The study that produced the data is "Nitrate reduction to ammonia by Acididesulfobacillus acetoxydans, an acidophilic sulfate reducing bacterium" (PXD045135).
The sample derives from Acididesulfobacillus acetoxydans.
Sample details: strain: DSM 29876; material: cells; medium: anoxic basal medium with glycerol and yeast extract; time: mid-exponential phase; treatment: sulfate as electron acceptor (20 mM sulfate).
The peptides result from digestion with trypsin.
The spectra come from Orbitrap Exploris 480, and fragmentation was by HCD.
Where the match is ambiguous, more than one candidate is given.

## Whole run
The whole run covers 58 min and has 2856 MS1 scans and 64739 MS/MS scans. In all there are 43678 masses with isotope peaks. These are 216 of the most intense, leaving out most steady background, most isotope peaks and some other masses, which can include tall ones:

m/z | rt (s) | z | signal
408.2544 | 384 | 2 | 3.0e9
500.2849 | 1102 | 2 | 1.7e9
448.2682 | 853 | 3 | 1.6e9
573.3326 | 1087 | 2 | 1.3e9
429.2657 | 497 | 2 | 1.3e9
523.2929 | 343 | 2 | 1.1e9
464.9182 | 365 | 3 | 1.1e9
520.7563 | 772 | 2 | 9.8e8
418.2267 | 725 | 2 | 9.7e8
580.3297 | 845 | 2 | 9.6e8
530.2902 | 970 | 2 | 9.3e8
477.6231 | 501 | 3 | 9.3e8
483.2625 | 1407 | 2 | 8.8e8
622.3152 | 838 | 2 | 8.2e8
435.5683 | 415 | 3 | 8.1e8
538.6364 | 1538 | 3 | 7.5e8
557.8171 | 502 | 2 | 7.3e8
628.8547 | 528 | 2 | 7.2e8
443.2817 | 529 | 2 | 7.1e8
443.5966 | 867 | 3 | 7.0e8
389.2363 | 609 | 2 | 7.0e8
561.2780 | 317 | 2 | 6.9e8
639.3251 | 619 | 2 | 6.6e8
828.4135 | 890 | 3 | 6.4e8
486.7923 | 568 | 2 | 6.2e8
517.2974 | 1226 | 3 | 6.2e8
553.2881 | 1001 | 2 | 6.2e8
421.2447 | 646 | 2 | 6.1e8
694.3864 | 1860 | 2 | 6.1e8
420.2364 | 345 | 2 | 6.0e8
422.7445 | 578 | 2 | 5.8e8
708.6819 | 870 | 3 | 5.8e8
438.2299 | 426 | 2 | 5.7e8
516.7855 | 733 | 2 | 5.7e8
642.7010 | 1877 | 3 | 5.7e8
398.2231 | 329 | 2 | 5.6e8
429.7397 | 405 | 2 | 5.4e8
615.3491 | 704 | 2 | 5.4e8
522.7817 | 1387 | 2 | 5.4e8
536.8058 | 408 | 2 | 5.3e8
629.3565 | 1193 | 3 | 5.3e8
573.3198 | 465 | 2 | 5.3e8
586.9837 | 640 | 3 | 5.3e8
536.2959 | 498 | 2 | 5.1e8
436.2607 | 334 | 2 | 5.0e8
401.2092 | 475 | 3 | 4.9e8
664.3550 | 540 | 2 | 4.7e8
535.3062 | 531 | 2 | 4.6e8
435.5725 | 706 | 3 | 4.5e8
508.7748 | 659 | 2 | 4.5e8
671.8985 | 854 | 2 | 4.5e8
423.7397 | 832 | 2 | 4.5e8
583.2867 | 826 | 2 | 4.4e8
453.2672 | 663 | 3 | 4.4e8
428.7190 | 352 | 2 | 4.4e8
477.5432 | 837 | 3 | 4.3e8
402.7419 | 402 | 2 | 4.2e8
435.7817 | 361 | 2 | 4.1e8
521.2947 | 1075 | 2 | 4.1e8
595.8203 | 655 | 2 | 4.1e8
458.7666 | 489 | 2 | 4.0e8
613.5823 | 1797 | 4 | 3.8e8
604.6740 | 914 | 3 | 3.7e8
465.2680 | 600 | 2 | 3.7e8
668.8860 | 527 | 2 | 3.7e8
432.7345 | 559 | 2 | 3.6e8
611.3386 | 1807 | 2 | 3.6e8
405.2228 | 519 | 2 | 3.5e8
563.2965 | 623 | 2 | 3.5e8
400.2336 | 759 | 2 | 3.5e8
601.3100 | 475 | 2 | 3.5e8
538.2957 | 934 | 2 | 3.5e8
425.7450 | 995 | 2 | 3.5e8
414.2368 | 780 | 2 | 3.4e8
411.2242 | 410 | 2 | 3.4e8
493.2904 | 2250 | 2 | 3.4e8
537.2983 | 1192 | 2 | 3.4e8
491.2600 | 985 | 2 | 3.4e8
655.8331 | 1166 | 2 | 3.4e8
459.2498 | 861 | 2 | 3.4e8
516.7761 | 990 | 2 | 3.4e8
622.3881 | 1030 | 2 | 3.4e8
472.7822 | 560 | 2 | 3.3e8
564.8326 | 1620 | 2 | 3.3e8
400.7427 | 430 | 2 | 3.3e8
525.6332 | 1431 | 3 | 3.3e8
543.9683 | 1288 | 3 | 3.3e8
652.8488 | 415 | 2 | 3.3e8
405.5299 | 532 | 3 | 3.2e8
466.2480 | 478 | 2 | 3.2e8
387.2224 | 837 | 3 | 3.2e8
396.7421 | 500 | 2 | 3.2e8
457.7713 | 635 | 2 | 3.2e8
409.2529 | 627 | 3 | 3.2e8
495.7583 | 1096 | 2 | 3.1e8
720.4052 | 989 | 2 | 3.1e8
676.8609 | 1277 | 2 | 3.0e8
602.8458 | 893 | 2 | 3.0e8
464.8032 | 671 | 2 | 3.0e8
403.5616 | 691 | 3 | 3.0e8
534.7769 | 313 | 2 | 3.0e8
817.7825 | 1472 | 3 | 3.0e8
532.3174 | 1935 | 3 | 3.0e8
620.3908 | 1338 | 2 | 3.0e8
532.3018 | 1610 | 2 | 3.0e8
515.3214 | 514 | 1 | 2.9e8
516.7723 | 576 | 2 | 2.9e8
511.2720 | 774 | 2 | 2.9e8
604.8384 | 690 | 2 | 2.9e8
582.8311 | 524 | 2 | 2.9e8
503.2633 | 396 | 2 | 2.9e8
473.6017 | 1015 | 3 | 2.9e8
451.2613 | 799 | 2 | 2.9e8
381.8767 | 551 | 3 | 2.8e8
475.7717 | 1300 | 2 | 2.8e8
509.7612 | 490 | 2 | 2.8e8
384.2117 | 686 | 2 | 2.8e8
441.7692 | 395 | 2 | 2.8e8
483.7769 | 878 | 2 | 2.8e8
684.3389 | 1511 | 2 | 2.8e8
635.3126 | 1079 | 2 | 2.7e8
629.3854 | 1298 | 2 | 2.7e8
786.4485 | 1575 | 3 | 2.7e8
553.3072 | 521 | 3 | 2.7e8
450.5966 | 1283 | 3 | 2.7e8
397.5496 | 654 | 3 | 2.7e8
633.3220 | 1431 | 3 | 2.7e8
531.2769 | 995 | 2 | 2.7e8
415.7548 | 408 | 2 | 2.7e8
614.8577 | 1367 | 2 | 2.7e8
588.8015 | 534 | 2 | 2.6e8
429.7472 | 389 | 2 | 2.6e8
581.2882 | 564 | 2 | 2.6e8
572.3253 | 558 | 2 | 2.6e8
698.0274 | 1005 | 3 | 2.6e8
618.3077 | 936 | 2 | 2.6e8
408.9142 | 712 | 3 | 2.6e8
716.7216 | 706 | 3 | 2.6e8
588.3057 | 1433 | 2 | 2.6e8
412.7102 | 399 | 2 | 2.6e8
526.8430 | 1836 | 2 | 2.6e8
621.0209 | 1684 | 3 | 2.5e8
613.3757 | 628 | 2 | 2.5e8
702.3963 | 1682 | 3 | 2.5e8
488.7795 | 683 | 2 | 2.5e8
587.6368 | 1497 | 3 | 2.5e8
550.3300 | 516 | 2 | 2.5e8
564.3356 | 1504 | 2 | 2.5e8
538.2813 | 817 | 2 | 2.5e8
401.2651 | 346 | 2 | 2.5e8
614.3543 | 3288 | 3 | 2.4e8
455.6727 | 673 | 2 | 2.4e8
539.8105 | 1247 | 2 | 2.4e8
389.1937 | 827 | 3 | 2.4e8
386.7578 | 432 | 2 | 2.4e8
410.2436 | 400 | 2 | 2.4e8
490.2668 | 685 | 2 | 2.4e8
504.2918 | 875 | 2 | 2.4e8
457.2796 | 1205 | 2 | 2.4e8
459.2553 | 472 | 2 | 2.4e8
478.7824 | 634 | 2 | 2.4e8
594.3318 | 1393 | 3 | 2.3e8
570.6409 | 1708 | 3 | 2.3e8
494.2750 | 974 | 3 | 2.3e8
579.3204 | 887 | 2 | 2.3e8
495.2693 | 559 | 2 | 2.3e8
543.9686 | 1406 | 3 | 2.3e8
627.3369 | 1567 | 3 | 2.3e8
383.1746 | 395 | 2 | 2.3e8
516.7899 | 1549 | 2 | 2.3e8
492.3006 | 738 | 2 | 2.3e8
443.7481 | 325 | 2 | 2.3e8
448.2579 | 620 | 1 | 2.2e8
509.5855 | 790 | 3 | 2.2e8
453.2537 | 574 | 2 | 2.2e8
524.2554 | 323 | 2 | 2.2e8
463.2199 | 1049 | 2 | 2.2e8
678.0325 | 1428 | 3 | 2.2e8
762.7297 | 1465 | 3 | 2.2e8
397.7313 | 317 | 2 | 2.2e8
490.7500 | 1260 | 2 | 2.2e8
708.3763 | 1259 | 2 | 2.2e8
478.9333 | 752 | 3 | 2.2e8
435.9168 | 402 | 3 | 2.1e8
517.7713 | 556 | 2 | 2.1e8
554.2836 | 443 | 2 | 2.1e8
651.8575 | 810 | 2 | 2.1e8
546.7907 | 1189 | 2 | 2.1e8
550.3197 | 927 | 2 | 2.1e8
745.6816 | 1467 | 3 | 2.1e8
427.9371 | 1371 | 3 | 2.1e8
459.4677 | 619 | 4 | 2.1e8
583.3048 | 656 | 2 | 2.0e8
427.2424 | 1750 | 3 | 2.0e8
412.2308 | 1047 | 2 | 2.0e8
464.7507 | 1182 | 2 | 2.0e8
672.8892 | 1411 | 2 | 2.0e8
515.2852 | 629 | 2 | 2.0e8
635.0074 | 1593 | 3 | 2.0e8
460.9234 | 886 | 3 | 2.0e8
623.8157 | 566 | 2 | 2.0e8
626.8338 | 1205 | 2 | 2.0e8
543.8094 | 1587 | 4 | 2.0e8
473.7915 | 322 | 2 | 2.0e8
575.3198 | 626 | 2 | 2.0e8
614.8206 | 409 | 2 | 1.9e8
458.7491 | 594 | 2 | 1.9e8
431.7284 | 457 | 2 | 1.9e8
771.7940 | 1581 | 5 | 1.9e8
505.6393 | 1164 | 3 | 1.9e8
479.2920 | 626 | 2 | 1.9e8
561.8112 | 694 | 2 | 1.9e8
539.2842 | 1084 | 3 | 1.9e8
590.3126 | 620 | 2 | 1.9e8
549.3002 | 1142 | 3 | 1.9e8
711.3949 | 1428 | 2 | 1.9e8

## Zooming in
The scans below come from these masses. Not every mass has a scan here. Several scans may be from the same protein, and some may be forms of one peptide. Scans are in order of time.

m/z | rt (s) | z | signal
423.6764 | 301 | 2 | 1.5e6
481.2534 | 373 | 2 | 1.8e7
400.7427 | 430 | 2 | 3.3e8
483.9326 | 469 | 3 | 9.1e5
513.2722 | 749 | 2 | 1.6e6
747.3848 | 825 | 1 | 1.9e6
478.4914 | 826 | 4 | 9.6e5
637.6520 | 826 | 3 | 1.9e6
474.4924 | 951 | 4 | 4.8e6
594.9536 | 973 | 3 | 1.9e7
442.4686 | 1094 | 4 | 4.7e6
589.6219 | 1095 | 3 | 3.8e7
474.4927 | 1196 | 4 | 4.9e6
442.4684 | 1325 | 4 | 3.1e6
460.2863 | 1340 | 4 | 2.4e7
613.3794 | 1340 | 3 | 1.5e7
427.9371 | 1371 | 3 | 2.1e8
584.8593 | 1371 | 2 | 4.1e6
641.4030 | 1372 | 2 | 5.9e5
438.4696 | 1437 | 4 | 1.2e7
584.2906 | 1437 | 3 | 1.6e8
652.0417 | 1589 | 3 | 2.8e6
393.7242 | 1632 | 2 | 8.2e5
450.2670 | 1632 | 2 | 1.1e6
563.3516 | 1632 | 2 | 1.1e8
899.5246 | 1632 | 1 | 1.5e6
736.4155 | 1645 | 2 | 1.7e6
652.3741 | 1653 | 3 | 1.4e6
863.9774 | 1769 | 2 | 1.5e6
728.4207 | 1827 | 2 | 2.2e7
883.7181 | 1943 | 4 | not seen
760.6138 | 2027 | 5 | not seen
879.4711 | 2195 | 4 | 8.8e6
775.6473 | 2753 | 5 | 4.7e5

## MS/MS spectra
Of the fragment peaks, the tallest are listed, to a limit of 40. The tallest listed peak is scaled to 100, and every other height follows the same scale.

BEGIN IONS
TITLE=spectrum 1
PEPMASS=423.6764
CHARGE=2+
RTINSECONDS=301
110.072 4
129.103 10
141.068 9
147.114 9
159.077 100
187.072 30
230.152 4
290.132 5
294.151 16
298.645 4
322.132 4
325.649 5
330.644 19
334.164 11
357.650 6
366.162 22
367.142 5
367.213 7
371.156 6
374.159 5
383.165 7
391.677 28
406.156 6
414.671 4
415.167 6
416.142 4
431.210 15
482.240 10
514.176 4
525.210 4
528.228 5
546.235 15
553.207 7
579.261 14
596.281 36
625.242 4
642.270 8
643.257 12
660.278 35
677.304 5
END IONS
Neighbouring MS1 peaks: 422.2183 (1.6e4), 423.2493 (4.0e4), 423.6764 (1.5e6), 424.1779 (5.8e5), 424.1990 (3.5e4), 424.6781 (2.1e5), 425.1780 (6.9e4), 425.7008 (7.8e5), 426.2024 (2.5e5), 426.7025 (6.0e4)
Interpretation: DANDHM[+15.9949]K
Estimated probability: 99%
Protein: Ribosome-recycling factor (frr, A0A8S0WHA8)
Fragment annotation: 147.11 [y1], 294.15 [y2], 431.21 [y3], 546.24 [y4], 660.28 [y5], 330.64 [y5++], 366.16 [y6++], 187.07 [b2], 416.14 [b4], 553.21 [b5], 129.10 [y1-H2O], 230.15 [y2-CH4SO], 367.21 [y3-CH4SO], 482.24 [y4-CH4SO], 528.23 [y4-H2O], 596.28 [y5-CH4SO], 642.27 [y5-H2O], 643.26 [y5-NH3], 298.65 [y5-CH4SO++], 322.13 [y5-NH3++], 334.16 [y6-CH4SO++], 357.65 [y6-NH3++], 159.08 [a2], 525.21 [a5], 391.68 [prec-CH4SO++], 414.67 [prec-H2O++], 415.17 [prec-NH3++], 514.18 [internal NDHM[+15.9949]], 110.07 [immonium H]

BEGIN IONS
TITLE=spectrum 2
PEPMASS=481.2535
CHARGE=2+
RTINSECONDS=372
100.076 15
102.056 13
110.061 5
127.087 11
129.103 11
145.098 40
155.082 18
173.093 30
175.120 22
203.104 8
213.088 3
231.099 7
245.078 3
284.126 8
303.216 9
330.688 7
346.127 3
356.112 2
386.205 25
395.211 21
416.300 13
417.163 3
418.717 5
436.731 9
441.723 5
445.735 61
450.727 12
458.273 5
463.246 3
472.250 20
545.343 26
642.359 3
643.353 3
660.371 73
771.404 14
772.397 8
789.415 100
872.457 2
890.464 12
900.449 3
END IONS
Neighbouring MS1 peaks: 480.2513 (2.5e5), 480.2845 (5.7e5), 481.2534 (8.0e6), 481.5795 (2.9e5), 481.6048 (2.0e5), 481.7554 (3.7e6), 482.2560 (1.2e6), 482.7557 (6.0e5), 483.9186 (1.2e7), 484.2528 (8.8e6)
Interpretation: ATEDELKR
Estimated probability: 99%
Protein: Ribosome-recycling factor (frr, A0A8S0WHA8)
Fragment annotation: 175.12 [y1], 303.22 [y2], 416.30 [y3], 545.34 [y4], 660.37 [y5], 330.69 [y5++], 789.42 [y6], 395.21 [y6++], 890.46 [y7], 445.74 [y7++], 173.09 [b2], 417.16 [b4], 642.36 [y5-H2O], 771.40 [y6-H2O], 386.21 [y6-H2O++], 872.46 [y7-H2O], 436.73 [y7-H2O++], 155.08 [b2-H2O], 284.13 [b3-H2O], 145.10 [a2], 472.25 [prec-H2O++], 203.10 [internal TE-CO], 213.09 [internal TE-H2O], 231.10 [internal TE], 245.08 [internal ED], 346.13 [internal TED], 102.06 [immonium E]

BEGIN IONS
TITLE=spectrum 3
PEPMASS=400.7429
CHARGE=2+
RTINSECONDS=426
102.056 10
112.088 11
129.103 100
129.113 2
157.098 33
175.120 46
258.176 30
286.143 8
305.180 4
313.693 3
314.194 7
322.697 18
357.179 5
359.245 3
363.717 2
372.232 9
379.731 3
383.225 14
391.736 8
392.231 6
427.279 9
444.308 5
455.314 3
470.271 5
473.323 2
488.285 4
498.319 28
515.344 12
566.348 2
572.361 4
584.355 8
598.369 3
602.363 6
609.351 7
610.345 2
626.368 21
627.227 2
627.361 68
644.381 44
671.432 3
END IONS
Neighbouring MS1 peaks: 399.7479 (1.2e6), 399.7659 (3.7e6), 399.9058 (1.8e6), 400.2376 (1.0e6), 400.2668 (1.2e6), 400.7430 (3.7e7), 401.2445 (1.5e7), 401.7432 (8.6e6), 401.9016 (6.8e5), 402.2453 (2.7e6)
Interpretation: GVEALRR
Estimated probability: 99%
Protein: Ribosome-recycling factor (frr, A0A8S0WHA8)
Fragment annotation: 175.12 [y1], 444.31 [y3], 515.34 [y4], 258.18 [y4++], 322.70 [y5++], 372.23 [y6++], 157.10 [b2], 286.14 [b3], 357.18 [b4], 626.37 [b6], 314.19 [y2-NH3], 427.28 [y3-NH3], 498.32 [y4-NH3], 627.36 [y5-NH3], 313.69 [y5-H2O++], 363.72 [y6-NH3++], 129.10 [a2], 598.37 [a6], 391.74 [prec-H2O++], 392.23 [prec-NH3++], 102.06 [immonium E], 112.09 [immonium R-NH3], 129.11 [immonium R]

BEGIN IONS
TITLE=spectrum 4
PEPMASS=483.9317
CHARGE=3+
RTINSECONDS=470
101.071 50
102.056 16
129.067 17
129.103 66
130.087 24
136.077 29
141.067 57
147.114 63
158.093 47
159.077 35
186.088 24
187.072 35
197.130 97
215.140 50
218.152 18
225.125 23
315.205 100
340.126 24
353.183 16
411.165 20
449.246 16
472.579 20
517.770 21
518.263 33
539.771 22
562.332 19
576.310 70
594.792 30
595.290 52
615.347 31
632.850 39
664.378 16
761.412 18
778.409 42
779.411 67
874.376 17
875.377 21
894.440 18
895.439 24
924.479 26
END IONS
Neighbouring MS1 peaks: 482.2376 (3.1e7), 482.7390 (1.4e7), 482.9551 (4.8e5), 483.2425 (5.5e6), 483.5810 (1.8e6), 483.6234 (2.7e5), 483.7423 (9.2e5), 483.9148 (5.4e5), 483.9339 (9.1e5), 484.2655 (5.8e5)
Interpretation: NALVQYKEDNKK
Estimated probability: 90%
Protein: Helicase SWF/SNF-related protein (DEACI_1878, A0A8S0Y2V0)
Fragment annotation: 147.11 [y1], 761.41 [y6], 924.48 [y7], 576.31 [y9++], 632.85 [y10++], 186.09 [b2], 129.10 [y1-H2O], 130.09 [y1-NH3], 517.77 [y8-H2O++], 518.26 [y8-NH3++], 158.09 [a2], 101.07 [immonium Q], 102.06 [immonium E], 136.08 [immonium Y]

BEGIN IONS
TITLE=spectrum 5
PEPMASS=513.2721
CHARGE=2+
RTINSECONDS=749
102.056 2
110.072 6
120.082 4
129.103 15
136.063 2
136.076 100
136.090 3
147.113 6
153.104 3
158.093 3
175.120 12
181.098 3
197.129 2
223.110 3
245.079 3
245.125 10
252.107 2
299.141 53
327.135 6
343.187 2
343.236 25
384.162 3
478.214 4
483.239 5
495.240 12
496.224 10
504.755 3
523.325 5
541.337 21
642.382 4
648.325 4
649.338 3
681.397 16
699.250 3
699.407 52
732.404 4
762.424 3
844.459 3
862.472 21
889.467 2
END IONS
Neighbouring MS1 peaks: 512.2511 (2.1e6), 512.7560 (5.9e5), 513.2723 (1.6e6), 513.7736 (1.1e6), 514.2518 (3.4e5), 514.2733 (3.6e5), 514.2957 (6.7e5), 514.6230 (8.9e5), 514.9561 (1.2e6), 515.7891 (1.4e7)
Interpretation: YYGTPTPVK
Estimated probability: 99%
Protein: Ribosome-recycling factor (frr, A0A8S0WHA8)
Fragment annotation: 147.11 [y1], 343.24 [y3], 541.34 [y5], 642.38 [y6], 699.41 [y7], 862.47 [y8], 327.14 [b2], 129.10 [y1-H2O], 523.33 [y5-H2O], 681.40 [y7-H2O], 844.46 [y8-H2O], 299.14 [a2], 504.76 [prec-NH3++], 197.13 [internal PV], 136.08 [immonium Y]

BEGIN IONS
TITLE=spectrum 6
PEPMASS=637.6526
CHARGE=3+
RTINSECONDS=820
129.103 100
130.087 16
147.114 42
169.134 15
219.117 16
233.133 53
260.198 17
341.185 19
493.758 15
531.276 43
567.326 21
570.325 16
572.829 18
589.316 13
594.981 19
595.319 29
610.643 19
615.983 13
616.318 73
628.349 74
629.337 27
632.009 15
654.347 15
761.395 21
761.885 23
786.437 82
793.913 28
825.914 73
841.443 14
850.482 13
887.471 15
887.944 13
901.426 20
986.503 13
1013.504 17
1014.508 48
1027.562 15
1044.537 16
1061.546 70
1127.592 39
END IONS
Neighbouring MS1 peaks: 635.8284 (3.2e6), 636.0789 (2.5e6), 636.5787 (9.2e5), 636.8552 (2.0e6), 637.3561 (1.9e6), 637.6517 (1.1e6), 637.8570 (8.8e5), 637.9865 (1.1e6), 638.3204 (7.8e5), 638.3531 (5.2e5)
Interpretation: M[+15.9949]IEDVLKDSEERM[+15.9949]RK
Estimated probability: 90%
Protein: Ribosome-recycling factor (frr, A0A8S0WHA8)
Fragment annotation: 147.11 [y1], 654.35 [y10++], 761.40 [y12++], 825.91 [y13++], 129.10 [y1-H2O], 130.09 [y1-NH3], 589.32 [y4-NH3], 887.47 [y7-CH4SO], 793.91 [y13-CH4SO++], 233.13 [a2], 616.32 [prec-CH4SO+++]

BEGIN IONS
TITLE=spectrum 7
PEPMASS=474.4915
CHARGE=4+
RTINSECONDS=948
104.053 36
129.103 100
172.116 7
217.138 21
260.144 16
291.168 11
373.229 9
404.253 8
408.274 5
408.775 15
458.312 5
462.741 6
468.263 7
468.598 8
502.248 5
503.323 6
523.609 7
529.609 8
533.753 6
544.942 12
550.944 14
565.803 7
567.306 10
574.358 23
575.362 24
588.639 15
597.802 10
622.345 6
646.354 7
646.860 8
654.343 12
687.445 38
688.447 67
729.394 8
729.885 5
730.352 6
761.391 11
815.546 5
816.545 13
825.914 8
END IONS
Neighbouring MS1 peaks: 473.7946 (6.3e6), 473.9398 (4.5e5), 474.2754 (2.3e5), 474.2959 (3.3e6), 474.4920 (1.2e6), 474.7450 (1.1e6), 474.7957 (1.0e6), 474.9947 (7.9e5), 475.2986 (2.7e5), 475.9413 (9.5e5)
Compared with scan 6, the neutral mass is about 16.00 Da lighter. Recurring here: scan 6's y10++, y12++ and y13++.
Interpretation: MIEDVLKDSEERM[+15.9949]RK
Estimated probability: 90%
Protein: Ribosome-recycling factor (frr, A0A8S0WHA8)
Fragment annotation: 533.75 [y8++], 597.80 [y9++], 654.34 [y10++], 761.39 [y12++], 825.91 [y13++], 550.94 [y13+++], 588.64 [y14+++], 129.10 [y1-H2O], 565.80 [y9-CH4SO++], 622.35 [y10-CH4SO++], 729.39 [y12-CH4SO++], 217.14 [a2], 104.05 [immonium M]
Likely also present: MKIAVLSGK, 2+, precursor 473.79. Ions: 260.14 [b2], 291.17 [y3], 373.23 [b3], 404.25 [y4], 503.32 [y5], 574.36 [y6], 687.45 [y7]

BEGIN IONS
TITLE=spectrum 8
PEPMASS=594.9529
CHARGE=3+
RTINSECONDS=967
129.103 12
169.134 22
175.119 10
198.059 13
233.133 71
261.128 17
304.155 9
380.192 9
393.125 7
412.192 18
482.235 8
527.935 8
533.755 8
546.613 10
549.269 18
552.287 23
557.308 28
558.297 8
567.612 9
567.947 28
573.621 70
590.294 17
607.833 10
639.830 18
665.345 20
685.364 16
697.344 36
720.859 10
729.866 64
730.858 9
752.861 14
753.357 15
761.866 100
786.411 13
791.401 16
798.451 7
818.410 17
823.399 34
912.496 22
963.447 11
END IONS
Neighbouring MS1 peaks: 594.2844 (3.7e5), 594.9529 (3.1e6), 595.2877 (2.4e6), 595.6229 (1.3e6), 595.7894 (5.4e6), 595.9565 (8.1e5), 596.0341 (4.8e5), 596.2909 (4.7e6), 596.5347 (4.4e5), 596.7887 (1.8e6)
Against scan 6, the neutral mass is about 128.10 Da lighter. Moved by the same mass, divided by the ion's charge: scan 6's y10++ to 590.29 (y9++ here), y12++ to 697.34 (y11++ here), y13++ to 761.87 (y12++ here).
Interpretation: M[+15.9949]IEDVLKDSEERM[+15.9949]R
Estimated probability: 99%
Protein: Ribosome-recycling factor (frr, A0A8S0WHA8)
Fragment annotation: 175.12 [y1], 304.16 [y4++], 412.19 [y6++], 533.76 [y8++], 590.29 [y9++], 639.83 [y10++], 697.34 [y11++], 761.87 [y12++], 818.41 [y13++], 261.13 [b2], 380.19 [y6-CH4SO++], 558.30 [y9-CH4SO++], 607.83 [y10-CH4SO++], 665.35 [y11-CH4SO++], 729.87 [y12-CH4SO++], 752.86 [y12-H2O++], 753.36 [y12-NH3++], 786.41 [y13-CH4SO++], 233.13 [a2], 573.62 [prec-CH4SO+++]

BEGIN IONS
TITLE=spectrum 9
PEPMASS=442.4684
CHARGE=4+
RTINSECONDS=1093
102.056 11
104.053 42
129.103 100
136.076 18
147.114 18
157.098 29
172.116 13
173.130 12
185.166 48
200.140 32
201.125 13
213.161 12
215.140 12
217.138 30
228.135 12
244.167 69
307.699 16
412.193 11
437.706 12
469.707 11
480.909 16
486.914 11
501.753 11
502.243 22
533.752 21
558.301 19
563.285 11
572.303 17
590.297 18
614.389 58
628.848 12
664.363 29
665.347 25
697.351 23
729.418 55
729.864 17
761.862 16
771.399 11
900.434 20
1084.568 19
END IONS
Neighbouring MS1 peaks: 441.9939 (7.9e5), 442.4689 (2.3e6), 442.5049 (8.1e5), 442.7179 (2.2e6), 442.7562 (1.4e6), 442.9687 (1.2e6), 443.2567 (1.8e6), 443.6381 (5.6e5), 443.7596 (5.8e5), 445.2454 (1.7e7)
Relative to scan 8, this peptide measures about 15.99 Da lighter. The peaks in common include that scan's y6++, y8++, y9++, y11++ and y12++.
Interpretation: MIEDVLKDSEERM[+15.9949]R
Estimated probability: 90%
Protein: Ribosome-recycling factor (frr, A0A8S0WHA8)
Fragment annotation: 412.19 [y6++], 469.71 [y7++], 533.75 [y8++], 590.30 [y9++], 697.35 [y11++], 761.86 [y12++], 437.71 [y7-CH4SO++], 501.75 [y8-CH4SO++], 558.30 [y9-CH4SO++], 665.35 [y11-CH4SO++], 729.86 [y12-CH4SO++], 217.14 [a2], 102.06 [immonium E], 104.05 [immonium M]

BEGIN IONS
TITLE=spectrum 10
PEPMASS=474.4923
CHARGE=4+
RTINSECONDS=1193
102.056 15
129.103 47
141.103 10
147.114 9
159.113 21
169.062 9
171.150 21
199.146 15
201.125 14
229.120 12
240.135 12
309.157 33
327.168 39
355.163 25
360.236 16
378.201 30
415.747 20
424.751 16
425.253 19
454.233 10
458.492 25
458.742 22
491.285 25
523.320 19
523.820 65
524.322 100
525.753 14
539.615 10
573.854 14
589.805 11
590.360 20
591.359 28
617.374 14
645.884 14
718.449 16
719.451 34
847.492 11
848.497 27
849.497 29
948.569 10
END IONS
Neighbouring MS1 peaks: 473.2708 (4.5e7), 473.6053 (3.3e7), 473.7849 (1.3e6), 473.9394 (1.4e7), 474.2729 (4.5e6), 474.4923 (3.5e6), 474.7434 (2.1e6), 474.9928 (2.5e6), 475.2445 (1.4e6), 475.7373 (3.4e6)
Interpretation: M[+15.9949]IEDVLKDSEERMRK
Estimated probability: 90%
Protein: Ribosome-recycling factor (frr, A0A8S0WHA8)
Fragment annotation: 147.11 [y1], 590.36 [y4], 525.75 [y8++], 589.81 [y9++], 129.10 [y1-H2O], 458.49 [prec-CH4SO++++], 102.06 [immonium E], 458.74 [prec-CH4SO++++ iso1]
Likely also present: EGSVVVEKVLSSGK, 3+, precursor 473.27. Ions: 378.20 [y4], 491.29 [y5], 718.45 [y7], 847.49 [y8]

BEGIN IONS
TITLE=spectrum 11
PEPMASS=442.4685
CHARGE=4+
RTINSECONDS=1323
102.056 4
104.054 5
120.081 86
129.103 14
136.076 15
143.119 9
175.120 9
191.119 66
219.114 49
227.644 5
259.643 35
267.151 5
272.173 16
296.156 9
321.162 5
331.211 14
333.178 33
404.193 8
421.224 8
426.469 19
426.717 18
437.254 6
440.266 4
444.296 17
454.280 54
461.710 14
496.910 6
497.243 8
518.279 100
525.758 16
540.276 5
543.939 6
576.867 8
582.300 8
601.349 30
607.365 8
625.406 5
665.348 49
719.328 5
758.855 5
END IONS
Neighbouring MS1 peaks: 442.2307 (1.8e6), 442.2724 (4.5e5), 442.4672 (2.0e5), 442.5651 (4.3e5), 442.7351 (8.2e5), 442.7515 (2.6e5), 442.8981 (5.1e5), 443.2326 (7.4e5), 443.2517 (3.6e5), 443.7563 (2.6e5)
Compared with scan 8, the neutral mass is about 15.99 Da lighter. Recurring here: that scan's y1. Shifted by that mass, divided by the ion's charge: scan 8's y4++ to 296.16, y6++ to 404.19, y8++ to 525.76, y9++ to 582.30.
Interpretation: M[+15.9949]IEDVLKDSEERMR
Estimated probability: 90%
Protein: Ribosome-recycling factor (frr, A0A8S0WHA8)
Fragment annotation: 175.12 [y1], 296.16 [y4++], 404.19 [y6++], 461.71 [y7++], 525.76 [y8++], 582.30 [y9++], 426.47 [prec-CH4SO++++], 102.06 [immonium E], 104.05 [immonium M], 426.72 [prec-CH4SO++++ iso1]

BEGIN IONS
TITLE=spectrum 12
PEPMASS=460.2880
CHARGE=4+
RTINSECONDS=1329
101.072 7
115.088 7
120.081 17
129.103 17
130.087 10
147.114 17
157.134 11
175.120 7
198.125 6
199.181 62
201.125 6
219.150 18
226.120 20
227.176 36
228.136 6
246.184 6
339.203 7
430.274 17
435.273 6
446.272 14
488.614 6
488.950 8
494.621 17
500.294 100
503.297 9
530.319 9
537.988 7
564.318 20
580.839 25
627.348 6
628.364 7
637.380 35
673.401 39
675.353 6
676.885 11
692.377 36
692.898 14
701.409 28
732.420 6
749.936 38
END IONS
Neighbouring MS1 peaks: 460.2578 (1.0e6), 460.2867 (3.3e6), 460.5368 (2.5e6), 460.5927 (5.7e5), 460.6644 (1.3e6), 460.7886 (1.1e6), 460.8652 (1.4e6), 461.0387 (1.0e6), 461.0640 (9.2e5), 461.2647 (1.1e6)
Interpretation: LIIPQLTAEKRSEIVK
Estimated probability: 99%
Protein: Ribosome-recycling factor (frr, A0A8S0WHA8)
Fragment annotation: 147.11 [y1], 246.18 [y2], 430.27 [y7++], 530.32 [y9++], 580.84 [y10++], 637.38 [y11++], 701.41 [y12++], 749.94 [y13++], 500.29 [y13+++], 537.99 [y14+++], 227.18 [b2], 129.10 [y1-H2O], 130.09 [y1-NH3], 692.90 [y12-NH3++], 199.18 [a2], 198.13 [internal PQ-CO], 226.12 [internal PQ], 339.20 [internal IPQ], 101.07 [immonium Q]

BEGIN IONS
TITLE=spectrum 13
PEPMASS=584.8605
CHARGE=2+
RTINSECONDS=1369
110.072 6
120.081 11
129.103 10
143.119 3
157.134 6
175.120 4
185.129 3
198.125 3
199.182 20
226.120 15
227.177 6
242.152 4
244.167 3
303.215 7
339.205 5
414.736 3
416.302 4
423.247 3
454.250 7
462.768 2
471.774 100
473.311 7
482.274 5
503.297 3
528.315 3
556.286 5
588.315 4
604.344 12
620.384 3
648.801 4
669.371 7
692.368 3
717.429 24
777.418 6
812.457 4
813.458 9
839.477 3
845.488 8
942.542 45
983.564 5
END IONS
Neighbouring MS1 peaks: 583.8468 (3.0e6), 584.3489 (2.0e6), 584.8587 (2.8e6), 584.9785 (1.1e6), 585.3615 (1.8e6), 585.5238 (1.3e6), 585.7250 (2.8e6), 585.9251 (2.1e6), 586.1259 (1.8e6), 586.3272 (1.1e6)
Interpretation: IIPQLTAEKR
Estimated probability: 99%
Protein: Ribosome-recycling factor (frr, A0A8S0WHA8)
Fragment annotation: 175.12 [y1], 303.22 [y2], 503.30 [y4], 604.34 [y5], 717.43 [y6], 845.49 [y7], 423.25 [y7++], 942.54 [y8], 471.77 [y8++], 528.32 [y9++], 227.18 [b2], 414.74 [y7-NH3++], 462.77 [y8-H2O++], 199.18 [a2], 198.13 [internal PQ-CO], 226.12 [internal PQ], 242.15 [internal QL], 339.21 [internal IPQ]

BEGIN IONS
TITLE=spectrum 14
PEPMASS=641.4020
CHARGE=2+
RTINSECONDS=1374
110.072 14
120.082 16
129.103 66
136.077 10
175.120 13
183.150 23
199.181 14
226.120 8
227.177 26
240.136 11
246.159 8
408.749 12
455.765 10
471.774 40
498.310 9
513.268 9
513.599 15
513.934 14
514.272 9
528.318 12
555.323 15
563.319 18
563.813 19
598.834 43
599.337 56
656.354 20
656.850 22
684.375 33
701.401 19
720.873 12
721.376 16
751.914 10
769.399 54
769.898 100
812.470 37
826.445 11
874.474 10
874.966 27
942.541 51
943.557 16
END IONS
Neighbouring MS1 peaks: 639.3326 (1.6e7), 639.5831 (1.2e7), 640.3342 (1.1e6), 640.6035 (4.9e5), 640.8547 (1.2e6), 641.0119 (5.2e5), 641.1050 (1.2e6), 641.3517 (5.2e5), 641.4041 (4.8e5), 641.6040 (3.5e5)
Against scan 13, the neutral mass is about 113.08 Da heavier. The two peak together, so the shorter may have broken off the longer in the ion source. Recurring here: that scan's b2, y1, y8, y8++ and y9++.
Interpretation: LIIPQLTAEKR
Estimated probability: 90%
Protein: Ribosome-recycling factor (frr, A0A8S0WHA8)
Fragment annotation: 175.12 [y1], 942.54 [y8], 471.77 [y8++], 528.32 [y9++], 227.18 [b2], 199.18 [a2]

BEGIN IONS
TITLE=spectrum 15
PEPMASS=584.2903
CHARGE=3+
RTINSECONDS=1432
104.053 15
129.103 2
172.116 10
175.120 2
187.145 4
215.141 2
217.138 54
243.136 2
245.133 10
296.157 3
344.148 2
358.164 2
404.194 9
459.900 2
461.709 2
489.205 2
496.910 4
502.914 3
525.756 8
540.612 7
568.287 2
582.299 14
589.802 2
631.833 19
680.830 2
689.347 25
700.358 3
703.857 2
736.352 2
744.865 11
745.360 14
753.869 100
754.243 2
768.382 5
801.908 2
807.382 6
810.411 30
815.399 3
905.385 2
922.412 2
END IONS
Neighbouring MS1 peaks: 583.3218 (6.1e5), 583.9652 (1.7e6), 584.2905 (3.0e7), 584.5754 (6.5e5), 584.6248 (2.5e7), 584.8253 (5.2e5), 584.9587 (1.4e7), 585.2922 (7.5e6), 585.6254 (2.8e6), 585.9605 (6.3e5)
Against scan 9, this peptide measures about 16.00 Da lighter. Shifted by that mass, divided by the ion's charge: that scan's y6++ to 404.19, y7++ to 461.71, y8++ to 525.76, y9++ to 582.30, y11++ to 689.35.
Interpretation: MIEDVLKDSEERMR
Estimated probability: 99%
Protein: Ribosome-recycling factor (frr, A0A8S0WHA8)
Fragment annotation: 175.12 [y1], 296.16 [y4++], 807.38 [y6], 404.19 [y6++], 922.41 [y7], 461.71 [y7++], 525.76 [y8++], 582.30 [y9++], 631.83 [y10++], 689.35 [y11++], 459.90 [y11+++], 753.87 [y12++], 502.91 [y12+++], 810.41 [y13++], 540.61 [y13+++], 245.13 [b2], 489.21 [b4], 905.39 [y7-NH3], 680.83 [y11-NH3++], 744.87 [y12-H2O++], 745.36 [y12-NH3++], 217.14 [a2], 215.14 [internal IE-CO], 243.14 [internal IE], 344.15 [internal EDV], 358.16 [internal IED], 104.05 [immonium M]

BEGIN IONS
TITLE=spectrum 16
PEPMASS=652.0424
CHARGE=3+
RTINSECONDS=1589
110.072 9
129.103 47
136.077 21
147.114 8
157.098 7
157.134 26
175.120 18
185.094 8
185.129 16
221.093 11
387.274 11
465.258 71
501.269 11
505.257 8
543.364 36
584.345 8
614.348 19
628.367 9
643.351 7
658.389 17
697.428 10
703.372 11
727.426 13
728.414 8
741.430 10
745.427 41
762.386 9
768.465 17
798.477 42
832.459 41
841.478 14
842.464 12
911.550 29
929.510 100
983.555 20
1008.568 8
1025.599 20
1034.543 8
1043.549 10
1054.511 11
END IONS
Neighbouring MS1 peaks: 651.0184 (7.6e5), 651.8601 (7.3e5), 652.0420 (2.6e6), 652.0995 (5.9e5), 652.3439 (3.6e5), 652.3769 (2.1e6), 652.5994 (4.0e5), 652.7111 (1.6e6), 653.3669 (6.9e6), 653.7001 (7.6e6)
Interpretation: AILKSDLGLNPSSDGVVIR
Estimated probability: 99%
Protein: Ribosome-recycling factor (frr, A0A8S0WHA8)
Fragment annotation: 175.12 [y1], 387.27 [y3], 543.36 [y5], 658.39 [y6], 745.43 [y7], 832.46 [y8], 929.51 [y9], 465.26 [y9++], 1043.55 [y10], 185.13 [b2], 628.37 [b6], 798.48 [b8], 911.55 [b9], 1025.60 [b10], 1008.57 [b10-NH3], 157.13 [a2], 129.10 [internal GV-CO], 157.10 [internal GV], 185.09 [internal PS]

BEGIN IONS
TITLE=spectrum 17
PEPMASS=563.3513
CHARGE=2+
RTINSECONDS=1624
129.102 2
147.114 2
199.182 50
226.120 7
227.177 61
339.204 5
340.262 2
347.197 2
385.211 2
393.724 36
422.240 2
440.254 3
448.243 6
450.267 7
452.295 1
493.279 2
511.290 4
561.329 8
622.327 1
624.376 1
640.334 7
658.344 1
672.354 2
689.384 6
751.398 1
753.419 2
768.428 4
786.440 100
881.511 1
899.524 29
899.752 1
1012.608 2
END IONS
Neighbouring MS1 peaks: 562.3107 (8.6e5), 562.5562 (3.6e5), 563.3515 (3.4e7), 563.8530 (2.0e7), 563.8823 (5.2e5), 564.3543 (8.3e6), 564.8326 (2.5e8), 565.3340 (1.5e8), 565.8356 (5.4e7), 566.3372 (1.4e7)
Compared with scan 14, the neutral mass is about 156.10 Da lighter. Recurring here: that scan's b2. Moved by the same mass, divided by the ion's charge: that scan's y8 to 786.44 (y7 here), y8++ to 393.72 (y7++ here), y9++ to 450.27 (y8++ here).
Interpretation: LIIPQLTAEK
Estimated probability: 99%
Protein: Ribosome-recycling factor (frr, A0A8S0WHA8)
Fragment annotation: 147.11 [y1], 347.20 [y3], 448.24 [y4], 561.33 [y5], 689.38 [y6], 786.44 [y7], 393.72 [y7++], 899.52 [y8], 450.27 [y8++], 1012.61 [y9], 227.18 [b2], 340.26 [b3], 129.10 [y1-H2O], 672.35 [y6-NH3], 768.43 [y7-H2O], 385.21 [y7-NH3++], 881.51 [y8-H2O], 199.18 [a2], 226.12 [internal PQ], 339.20 [internal IPQ], 440.25 [internal PQLT], 511.29 [internal PQLTA], 640.33 [internal PQLTAE]

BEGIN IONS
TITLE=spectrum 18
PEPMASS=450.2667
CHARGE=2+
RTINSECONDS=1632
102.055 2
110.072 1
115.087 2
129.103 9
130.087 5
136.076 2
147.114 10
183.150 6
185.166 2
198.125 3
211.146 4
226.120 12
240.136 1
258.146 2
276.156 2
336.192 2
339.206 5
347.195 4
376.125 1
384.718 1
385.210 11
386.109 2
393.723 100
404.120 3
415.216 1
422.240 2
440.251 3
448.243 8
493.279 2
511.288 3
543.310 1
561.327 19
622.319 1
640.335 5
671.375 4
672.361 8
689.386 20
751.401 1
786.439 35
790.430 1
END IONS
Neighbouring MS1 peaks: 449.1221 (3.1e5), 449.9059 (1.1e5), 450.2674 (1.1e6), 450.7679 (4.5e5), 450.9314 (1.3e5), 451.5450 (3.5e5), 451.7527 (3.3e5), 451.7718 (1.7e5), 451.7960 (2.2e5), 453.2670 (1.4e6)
Compared with scan 17, this peptide measures about 226.17 Da lighter. The two peak together, so the shorter may have broken off the longer in the ion source. Recurring here: scan 17's y1, y3, y4, y5, y6, y7 and y7++.
Interpretation: IPQLTAEK
Estimated probability: 99%
Protein: Ribosome-recycling factor (frr, A0A8S0WHA8)
Fragment annotation: 147.11 [y1], 276.16 [y2], 347.20 [y3], 448.24 [y4], 561.33 [y5], 689.39 [y6], 786.44 [y7], 393.72 [y7++], 211.15 [b2], 339.21 [b3], 129.10 [y1-H2O], 130.09 [y1-NH3], 258.15 [y2-H2O], 671.38 [y6-H2O], 672.36 [y6-NH3], 336.19 [y6-H2O++], 384.72 [y7-H2O++], 385.21 [y7-NH3++], 183.15 [a2], 198.13 [internal PQ-CO], 226.12 [internal PQ], 440.25 [internal PQLT], 511.29 [internal PQLTA], 640.34 [internal PQLTAE], 102.06 [immonium E]

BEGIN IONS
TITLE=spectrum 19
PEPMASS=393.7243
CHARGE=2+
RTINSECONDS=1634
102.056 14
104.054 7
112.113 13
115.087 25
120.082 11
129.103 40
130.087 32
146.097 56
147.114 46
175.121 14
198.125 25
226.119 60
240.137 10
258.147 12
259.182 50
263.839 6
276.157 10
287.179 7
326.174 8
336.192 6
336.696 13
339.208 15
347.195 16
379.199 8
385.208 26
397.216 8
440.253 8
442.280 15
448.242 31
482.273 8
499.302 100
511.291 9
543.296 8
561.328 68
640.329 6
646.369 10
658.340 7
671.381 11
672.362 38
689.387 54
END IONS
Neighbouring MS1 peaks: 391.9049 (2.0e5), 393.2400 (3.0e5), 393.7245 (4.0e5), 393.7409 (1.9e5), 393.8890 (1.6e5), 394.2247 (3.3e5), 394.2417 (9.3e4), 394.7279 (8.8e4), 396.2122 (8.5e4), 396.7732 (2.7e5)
Relative to scan 18, this peptide measures about 113.08 Da lighter. The two peak together, so the shorter may have broken off the longer in the ion source. Recurring here: scan 18's y1, y2, y3, y4, y5 and y6. Moved by the same mass: scan 18's b3 to 226.12 (b2 here).
Interpretation: PQLTAEK
Estimated probability: 99%
Protein: Ribosome-recycling factor (frr, A0A8S0WHA8)
Fragment annotation: 147.11 [y1], 276.16 [y2], 347.20 [y3], 448.24 [y4], 561.33 [y5], 689.39 [y6], 226.12 [b2], 339.21 [b3], 440.25 [b4], 511.29 [b5], 640.33 [b6], 129.10 [y1-H2O], 130.09 [y1-NH3], 258.15 [y2-H2O], 671.38 [y6-H2O], 672.36 [y6-NH3], 336.19 [y6-H2O++], 198.13 [a2], 385.21 [prec-NH3++], 102.06 [immonium E]

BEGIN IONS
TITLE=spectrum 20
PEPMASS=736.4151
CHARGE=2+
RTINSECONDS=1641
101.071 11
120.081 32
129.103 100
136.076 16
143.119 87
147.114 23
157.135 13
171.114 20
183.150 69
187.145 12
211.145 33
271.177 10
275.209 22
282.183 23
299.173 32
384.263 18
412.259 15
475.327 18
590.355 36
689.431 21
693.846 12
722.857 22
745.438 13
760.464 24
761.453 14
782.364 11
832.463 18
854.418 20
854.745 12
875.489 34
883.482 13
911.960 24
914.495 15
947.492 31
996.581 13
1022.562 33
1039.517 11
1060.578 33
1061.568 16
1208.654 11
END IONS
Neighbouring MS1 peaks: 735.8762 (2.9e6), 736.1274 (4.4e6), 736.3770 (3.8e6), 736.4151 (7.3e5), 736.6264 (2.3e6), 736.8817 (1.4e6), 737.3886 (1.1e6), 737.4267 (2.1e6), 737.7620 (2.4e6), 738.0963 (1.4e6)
Interpretation: LAGGIIDSPVLM[+15.9949]AAK
Estimated probability: 90%
Protein: Dipicolinic acid synthetase, subunit B (DEACI_0974, A0A8S0VY25)
Fragment annotation: 147.11 [y1], 745.44 [y7], 832.46 [y8], 947.49 [y9], 1060.58 [y10], 299.17 [b4], 412.26 [b5], 129.10 [y1-H2O], 271.18 [y3-H2O], 996.58 [y10-CH4SO], 157.14 [a2], 384.26 [a5]
Likely also present: GLPLAYNKDMQEDKESVFDAVDTVKK, 4+, precursor 735.88. Ions: 171.11 [b2], 275.21 [y2], 475.33 [y4], 590.36 [y5], 760.46 [y7], 875.49 [y8], 1022.56 [y9], 1208.65 [y11]

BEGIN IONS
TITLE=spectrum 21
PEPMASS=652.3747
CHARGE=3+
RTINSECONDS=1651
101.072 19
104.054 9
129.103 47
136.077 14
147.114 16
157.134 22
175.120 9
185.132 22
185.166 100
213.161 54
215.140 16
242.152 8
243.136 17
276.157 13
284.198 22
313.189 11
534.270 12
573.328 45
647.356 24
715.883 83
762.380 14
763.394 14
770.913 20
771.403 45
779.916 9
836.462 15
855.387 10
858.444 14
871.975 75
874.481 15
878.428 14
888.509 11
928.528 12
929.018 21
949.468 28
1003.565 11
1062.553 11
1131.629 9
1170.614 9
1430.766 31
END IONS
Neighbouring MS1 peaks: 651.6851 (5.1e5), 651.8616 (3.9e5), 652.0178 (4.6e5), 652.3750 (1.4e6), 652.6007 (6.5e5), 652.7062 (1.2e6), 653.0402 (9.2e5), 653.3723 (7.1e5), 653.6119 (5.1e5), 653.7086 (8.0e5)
Interpretation: VLAIQPW[+15.9949]DKTTLPSIEK
Estimated probability: 70%
Protein: Ribosome-recycling factor (frr, A0A8S0WHA8), if the peptide is right
Fragment annotation: 147.11 [y1], 276.16 [y2], 573.33 [y5], 888.51 [y8], 1131.63 [y10], 1430.77 [y12], 715.88 [y12++], 779.92 [y13++], 836.46 [y14++], 871.98 [y15++], 213.16 [b2], 284.20 [b3], 129.10 [y1-H2O], 770.91 [y13-H2O++], 771.40 [y13-NH3++], 185.17 [a2], 215.14 [internal TL], 242.15 [internal IQ], 243.14 [internal IE], 313.19 [internal AIQ], 101.07 [immonium Q]

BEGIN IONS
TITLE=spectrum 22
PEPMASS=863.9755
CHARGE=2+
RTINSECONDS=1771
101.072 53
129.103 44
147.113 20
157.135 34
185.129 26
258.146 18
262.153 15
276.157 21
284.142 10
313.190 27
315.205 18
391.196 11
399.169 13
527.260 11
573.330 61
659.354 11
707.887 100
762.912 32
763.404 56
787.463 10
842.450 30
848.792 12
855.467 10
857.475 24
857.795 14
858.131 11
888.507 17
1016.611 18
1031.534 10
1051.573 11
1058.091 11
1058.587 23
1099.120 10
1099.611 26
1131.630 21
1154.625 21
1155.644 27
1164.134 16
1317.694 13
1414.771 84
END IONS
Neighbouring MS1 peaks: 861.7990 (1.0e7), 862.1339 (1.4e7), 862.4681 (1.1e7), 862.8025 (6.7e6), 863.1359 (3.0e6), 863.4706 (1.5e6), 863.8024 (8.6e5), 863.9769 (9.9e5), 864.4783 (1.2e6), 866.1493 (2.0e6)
Interpretation: AIQPWDKTTLPSIEK
Estimated probability: 99%
Protein: Ribosome-recycling factor (frr, A0A8S0WHA8)
Fragment annotation: 147.11 [y1], 276.16 [y2], 573.33 [y5], 787.46 [y7], 888.51 [y8], 1016.61 [y9], 1131.63 [y10], 1317.69 [y11], 659.35 [y11++], 1414.77 [y12], 707.89 [y12++], 185.13 [b2], 313.19 [b3], 1154.63 [b10], 129.10 [y1-H2O], 258.15 [y2-H2O], 762.91 [y13-H2O++], 763.40 [y13-NH3++], 157.14 [a2], 855.47 [prec-NH3++], 284.14 [internal PW], 399.17 [internal PWD], 527.26 [internal PWDK], 101.07 [immonium Q]

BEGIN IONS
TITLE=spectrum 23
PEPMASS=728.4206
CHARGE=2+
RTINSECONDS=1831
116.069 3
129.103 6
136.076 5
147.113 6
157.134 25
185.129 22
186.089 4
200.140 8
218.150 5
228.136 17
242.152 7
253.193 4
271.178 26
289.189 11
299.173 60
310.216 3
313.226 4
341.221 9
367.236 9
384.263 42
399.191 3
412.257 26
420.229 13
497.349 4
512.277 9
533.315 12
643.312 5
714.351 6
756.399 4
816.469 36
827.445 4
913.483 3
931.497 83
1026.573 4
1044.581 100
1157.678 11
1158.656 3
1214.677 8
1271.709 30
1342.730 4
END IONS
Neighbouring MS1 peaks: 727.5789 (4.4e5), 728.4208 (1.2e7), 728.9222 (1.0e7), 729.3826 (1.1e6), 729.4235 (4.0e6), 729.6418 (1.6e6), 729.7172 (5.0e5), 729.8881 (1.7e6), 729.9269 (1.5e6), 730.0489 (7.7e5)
Compared with scan 20, this peptide measures about 15.99 Da lighter. Recurring here: scan 20's b4, b5 and y1. Shifted by that mass: scan 20's y8 to 816.47, y9 to 931.50, y10 to 1044.58.
Interpretation: LAGGIIDSPVLMAAK
Estimated probability: 99%
Protein: Dipicolinic acid synthetase, subunit B (DEACI_0974, A0A8S0VY25)
Fragment annotation: 147.11 [y1], 218.15 [y2], 289.19 [y3], 420.23 [y4], 533.32 [y5], 816.47 [y8], 931.50 [y9], 1044.58 [y10], 1214.68 [y12], 1271.71 [y13], 185.13 [b2], 242.15 [b3], 299.17 [b4], 412.26 [b5], 129.10 [y1-H2O], 200.14 [y2-H2O], 271.18 [y3-H2O], 913.48 [y9-H2O], 1026.57 [y10-H2O], 157.13 [a2], 384.26 [a5], 186.09 [internal AGG], 228.14 [internal GGI], 310.22 [internal PVL], 341.22 [internal GGII], 399.19 [internal DSPV]

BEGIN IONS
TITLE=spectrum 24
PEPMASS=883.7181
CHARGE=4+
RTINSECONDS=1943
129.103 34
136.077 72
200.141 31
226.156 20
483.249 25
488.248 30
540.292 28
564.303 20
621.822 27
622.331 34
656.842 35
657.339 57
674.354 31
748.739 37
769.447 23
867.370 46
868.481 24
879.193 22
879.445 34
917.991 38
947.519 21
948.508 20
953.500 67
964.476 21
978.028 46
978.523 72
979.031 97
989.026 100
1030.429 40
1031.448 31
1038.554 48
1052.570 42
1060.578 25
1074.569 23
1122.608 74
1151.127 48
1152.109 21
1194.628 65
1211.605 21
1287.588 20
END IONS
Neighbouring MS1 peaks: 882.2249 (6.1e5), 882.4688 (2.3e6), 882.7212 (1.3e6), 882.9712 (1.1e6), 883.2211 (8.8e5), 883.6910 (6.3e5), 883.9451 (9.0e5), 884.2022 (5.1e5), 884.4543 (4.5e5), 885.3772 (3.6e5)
Interpretation: no confident match

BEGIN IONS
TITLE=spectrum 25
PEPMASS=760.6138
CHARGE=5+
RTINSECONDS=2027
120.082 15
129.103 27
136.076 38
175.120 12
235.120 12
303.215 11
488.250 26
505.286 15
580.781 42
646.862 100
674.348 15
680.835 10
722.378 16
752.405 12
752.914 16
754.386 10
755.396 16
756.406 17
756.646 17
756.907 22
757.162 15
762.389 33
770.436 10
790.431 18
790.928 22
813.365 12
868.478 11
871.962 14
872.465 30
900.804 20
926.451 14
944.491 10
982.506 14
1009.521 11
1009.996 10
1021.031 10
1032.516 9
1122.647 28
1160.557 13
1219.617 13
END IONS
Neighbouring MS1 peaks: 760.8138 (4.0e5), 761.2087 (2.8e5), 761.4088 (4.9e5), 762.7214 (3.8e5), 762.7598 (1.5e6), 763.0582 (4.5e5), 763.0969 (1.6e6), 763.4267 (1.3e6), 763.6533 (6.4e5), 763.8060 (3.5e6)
Interpretation: AGRANPALLDRVMVDYYGTPTPVKQLANLSVPESR
Estimated probability: 60%
Protein: Ribosome-recycling factor (frr, A0A8S0WHA8), if the peptide is right
Fragment annotation: 175.12 [y1], 488.25 [y4], 674.35 [y6], 790.43 [b15++], 871.96 [b16++], 1032.52 [b19++], 944.49 [b17-H2O++], 136.08 [immonium Y], 790.93 [b15++ iso1]

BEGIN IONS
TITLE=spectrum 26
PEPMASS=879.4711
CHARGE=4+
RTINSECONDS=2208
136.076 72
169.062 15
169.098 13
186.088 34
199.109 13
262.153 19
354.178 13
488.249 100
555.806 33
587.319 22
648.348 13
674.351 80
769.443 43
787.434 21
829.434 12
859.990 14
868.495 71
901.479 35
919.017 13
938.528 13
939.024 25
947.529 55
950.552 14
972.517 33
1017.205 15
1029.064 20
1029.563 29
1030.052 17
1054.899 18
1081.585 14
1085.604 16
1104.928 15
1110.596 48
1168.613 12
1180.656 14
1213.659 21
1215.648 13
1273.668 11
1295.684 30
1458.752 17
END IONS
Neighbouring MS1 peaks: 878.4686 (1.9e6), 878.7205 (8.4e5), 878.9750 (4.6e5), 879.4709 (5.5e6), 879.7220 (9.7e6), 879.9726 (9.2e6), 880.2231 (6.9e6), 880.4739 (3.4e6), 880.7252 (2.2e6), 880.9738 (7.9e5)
Interpretation: ANPALLDRVMVDYYGTPTPVKQLANLSVPESR
Estimated probability: 99%
Protein: Ribosome-recycling factor (frr, A0A8S0WHA8)
Fragment annotation: 262.15 [y2], 488.25 [y4], 587.32 [y5], 674.35 [y6], 787.43 [y7], 901.48 [y8], 972.52 [y9], 1085.60 [y10], 1213.66 [y11], 769.44 [y14++], 868.50 [y16++], 919.02 [y17++], 947.53 [y18++], 1029.06 [y19++], 1110.60 [y20++], 186.09 [b2], 354.18 [b4], 950.55 [b9], 1081.59 [b10], 1180.66 [b11], 1295.68 [b12], 648.35 [b12++], 1458.75 [b13], 859.99 [y16-NH3++], 938.53 [y18-H2O++], 939.02 [y18-NH3++], 169.06 [b2-NH3], 169.10 [internal PA], 199.11 [internal TP], 136.08 [immonium Y], 1029.56 [y19++ iso1]

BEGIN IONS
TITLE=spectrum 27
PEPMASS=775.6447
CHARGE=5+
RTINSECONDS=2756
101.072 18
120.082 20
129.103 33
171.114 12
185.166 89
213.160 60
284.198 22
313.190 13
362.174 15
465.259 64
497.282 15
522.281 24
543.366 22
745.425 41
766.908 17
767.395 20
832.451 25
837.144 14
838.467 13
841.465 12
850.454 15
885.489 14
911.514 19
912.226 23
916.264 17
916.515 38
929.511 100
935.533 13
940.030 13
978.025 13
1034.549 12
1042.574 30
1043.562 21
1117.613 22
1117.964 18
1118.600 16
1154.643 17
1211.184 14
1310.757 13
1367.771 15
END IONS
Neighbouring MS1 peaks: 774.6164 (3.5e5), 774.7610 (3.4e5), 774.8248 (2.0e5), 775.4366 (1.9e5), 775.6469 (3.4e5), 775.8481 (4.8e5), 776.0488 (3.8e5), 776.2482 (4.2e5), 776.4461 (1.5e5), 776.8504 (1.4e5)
Compared with scan 16, this peptide measures about 1920.08 Da heavier. Shared peaks include that scan's y5, y7, y8, y9, y9++ and y10.
Interpretation: VLAIQPWDKTTLPSIEKAILKSDLGLNPSSDGVVIR
Estimated probability: 60%
Protein: Ribosome-recycling factor (frr, A0A8S0WHA8), if the peptide is right
Fragment annotation: 543.37 [y5], 745.43 [y7], 832.45 [y8], 929.51 [y9], 465.26 [y9++], 1043.56 [y10], 522.28 [y10++], 885.49 [y17++], 213.16 [b2], 284.20 [b3], 185.17 [a2], 171.11 [internal LG], 313.19 [internal AIQ], 101.07 [immonium Q]

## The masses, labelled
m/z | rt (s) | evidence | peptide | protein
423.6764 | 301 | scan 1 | DANDHM[+15.9949]K | frr
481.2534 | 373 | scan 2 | ATEDELKR | frr
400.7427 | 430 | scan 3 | GVEALRR | frr
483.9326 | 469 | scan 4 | NALVQYKEDNKK | Helicase SWF/SNF-related protein (A0A8S0Y2V0)
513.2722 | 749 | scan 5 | YYGTPTPVK | frr
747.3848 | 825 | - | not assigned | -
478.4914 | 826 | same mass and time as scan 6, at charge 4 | M[+15.9949]IEDVLKDSEERM[+15.9949]RK | frr
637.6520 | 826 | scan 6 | M[+15.9949]IEDVLKDSEERM[+15.9949]RK | frr
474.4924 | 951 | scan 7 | MIEDVLKDSEERM[+15.9949]RK | frr
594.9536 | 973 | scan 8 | M[+15.9949]IEDVLKDSEERM[+15.9949]R | frr
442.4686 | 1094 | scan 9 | MIEDVLKDSEERM[+15.9949]R | frr
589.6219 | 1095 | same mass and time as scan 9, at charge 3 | MIEDVLKDSEERM[+15.9949]R | frr
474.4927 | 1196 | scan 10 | M[+15.9949]IEDVLKDSEERMRK | frr
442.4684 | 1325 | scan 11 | M[+15.9949]IEDVLKDSEERMR | frr
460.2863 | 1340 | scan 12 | LIIPQLTAEKRSEIVK | frr
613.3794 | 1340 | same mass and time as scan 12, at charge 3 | LIIPQLTAEKRSEIVK | frr
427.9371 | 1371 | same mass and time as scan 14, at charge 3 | LIIPQLTAEKR | frr
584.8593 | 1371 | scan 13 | IIPQLTAEKR | frr
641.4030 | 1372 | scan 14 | LIIPQLTAEKR | frr
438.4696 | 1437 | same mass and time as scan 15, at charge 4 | MIEDVLKDSEERMR | frr
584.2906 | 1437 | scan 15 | MIEDVLKDSEERMR | frr
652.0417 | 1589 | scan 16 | AILKSDLGLNPSSDGVVIR | frr
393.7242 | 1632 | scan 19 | PQLTAEK | frr
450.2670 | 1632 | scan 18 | IPQLTAEK | frr
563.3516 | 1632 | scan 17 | LIIPQLTAEK | frr
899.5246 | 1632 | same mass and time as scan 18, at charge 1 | IPQLTAEK | frr
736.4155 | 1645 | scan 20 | LAGGIIDSPVLM[+15.9949]AAK | Dipicolinic acid synthetase, subunit B (A0A8S0VY25)
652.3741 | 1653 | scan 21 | VLAIQPW[+15.9949]DKTTLPSIEK (uncertain) | frr, if the peptide is right
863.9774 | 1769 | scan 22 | AIQPWDKTTLPSIEK | frr
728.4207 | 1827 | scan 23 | LAGGIIDSPVLMAAK | Dipicolinic acid synthetase, subunit B (A0A8S0VY25)
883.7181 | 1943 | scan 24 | not assigned | -
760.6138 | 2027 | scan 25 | AGRANPALLDRVMVDYYGTPTPVKQLANLSVPESR (uncertain) | frr, if the peptide is right
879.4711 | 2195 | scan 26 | ANPALLDRVMVDYYGTPTPVKQLANLSVPESR | frr
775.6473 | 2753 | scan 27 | VLAIQPWDKTTLPSIEKAILKSDLGLNPSSDGVVIR (uncertain) | frr, if the peptide is right

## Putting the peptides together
- Scans 1, 2, 3, 5, 6, 7, 8, 9, 10, 11, 12, 13, 14, 15, 16, 17, 18, 19, 22 and 26: 15 peptides of Ribosome-recycling factor (frr, A0A8S0WHA8). These scans cover residues 1-22, 32-63, 66-115, 134-140 and 148-155 of its 185 residues. Scans 21, 25 and 27 may belong here too.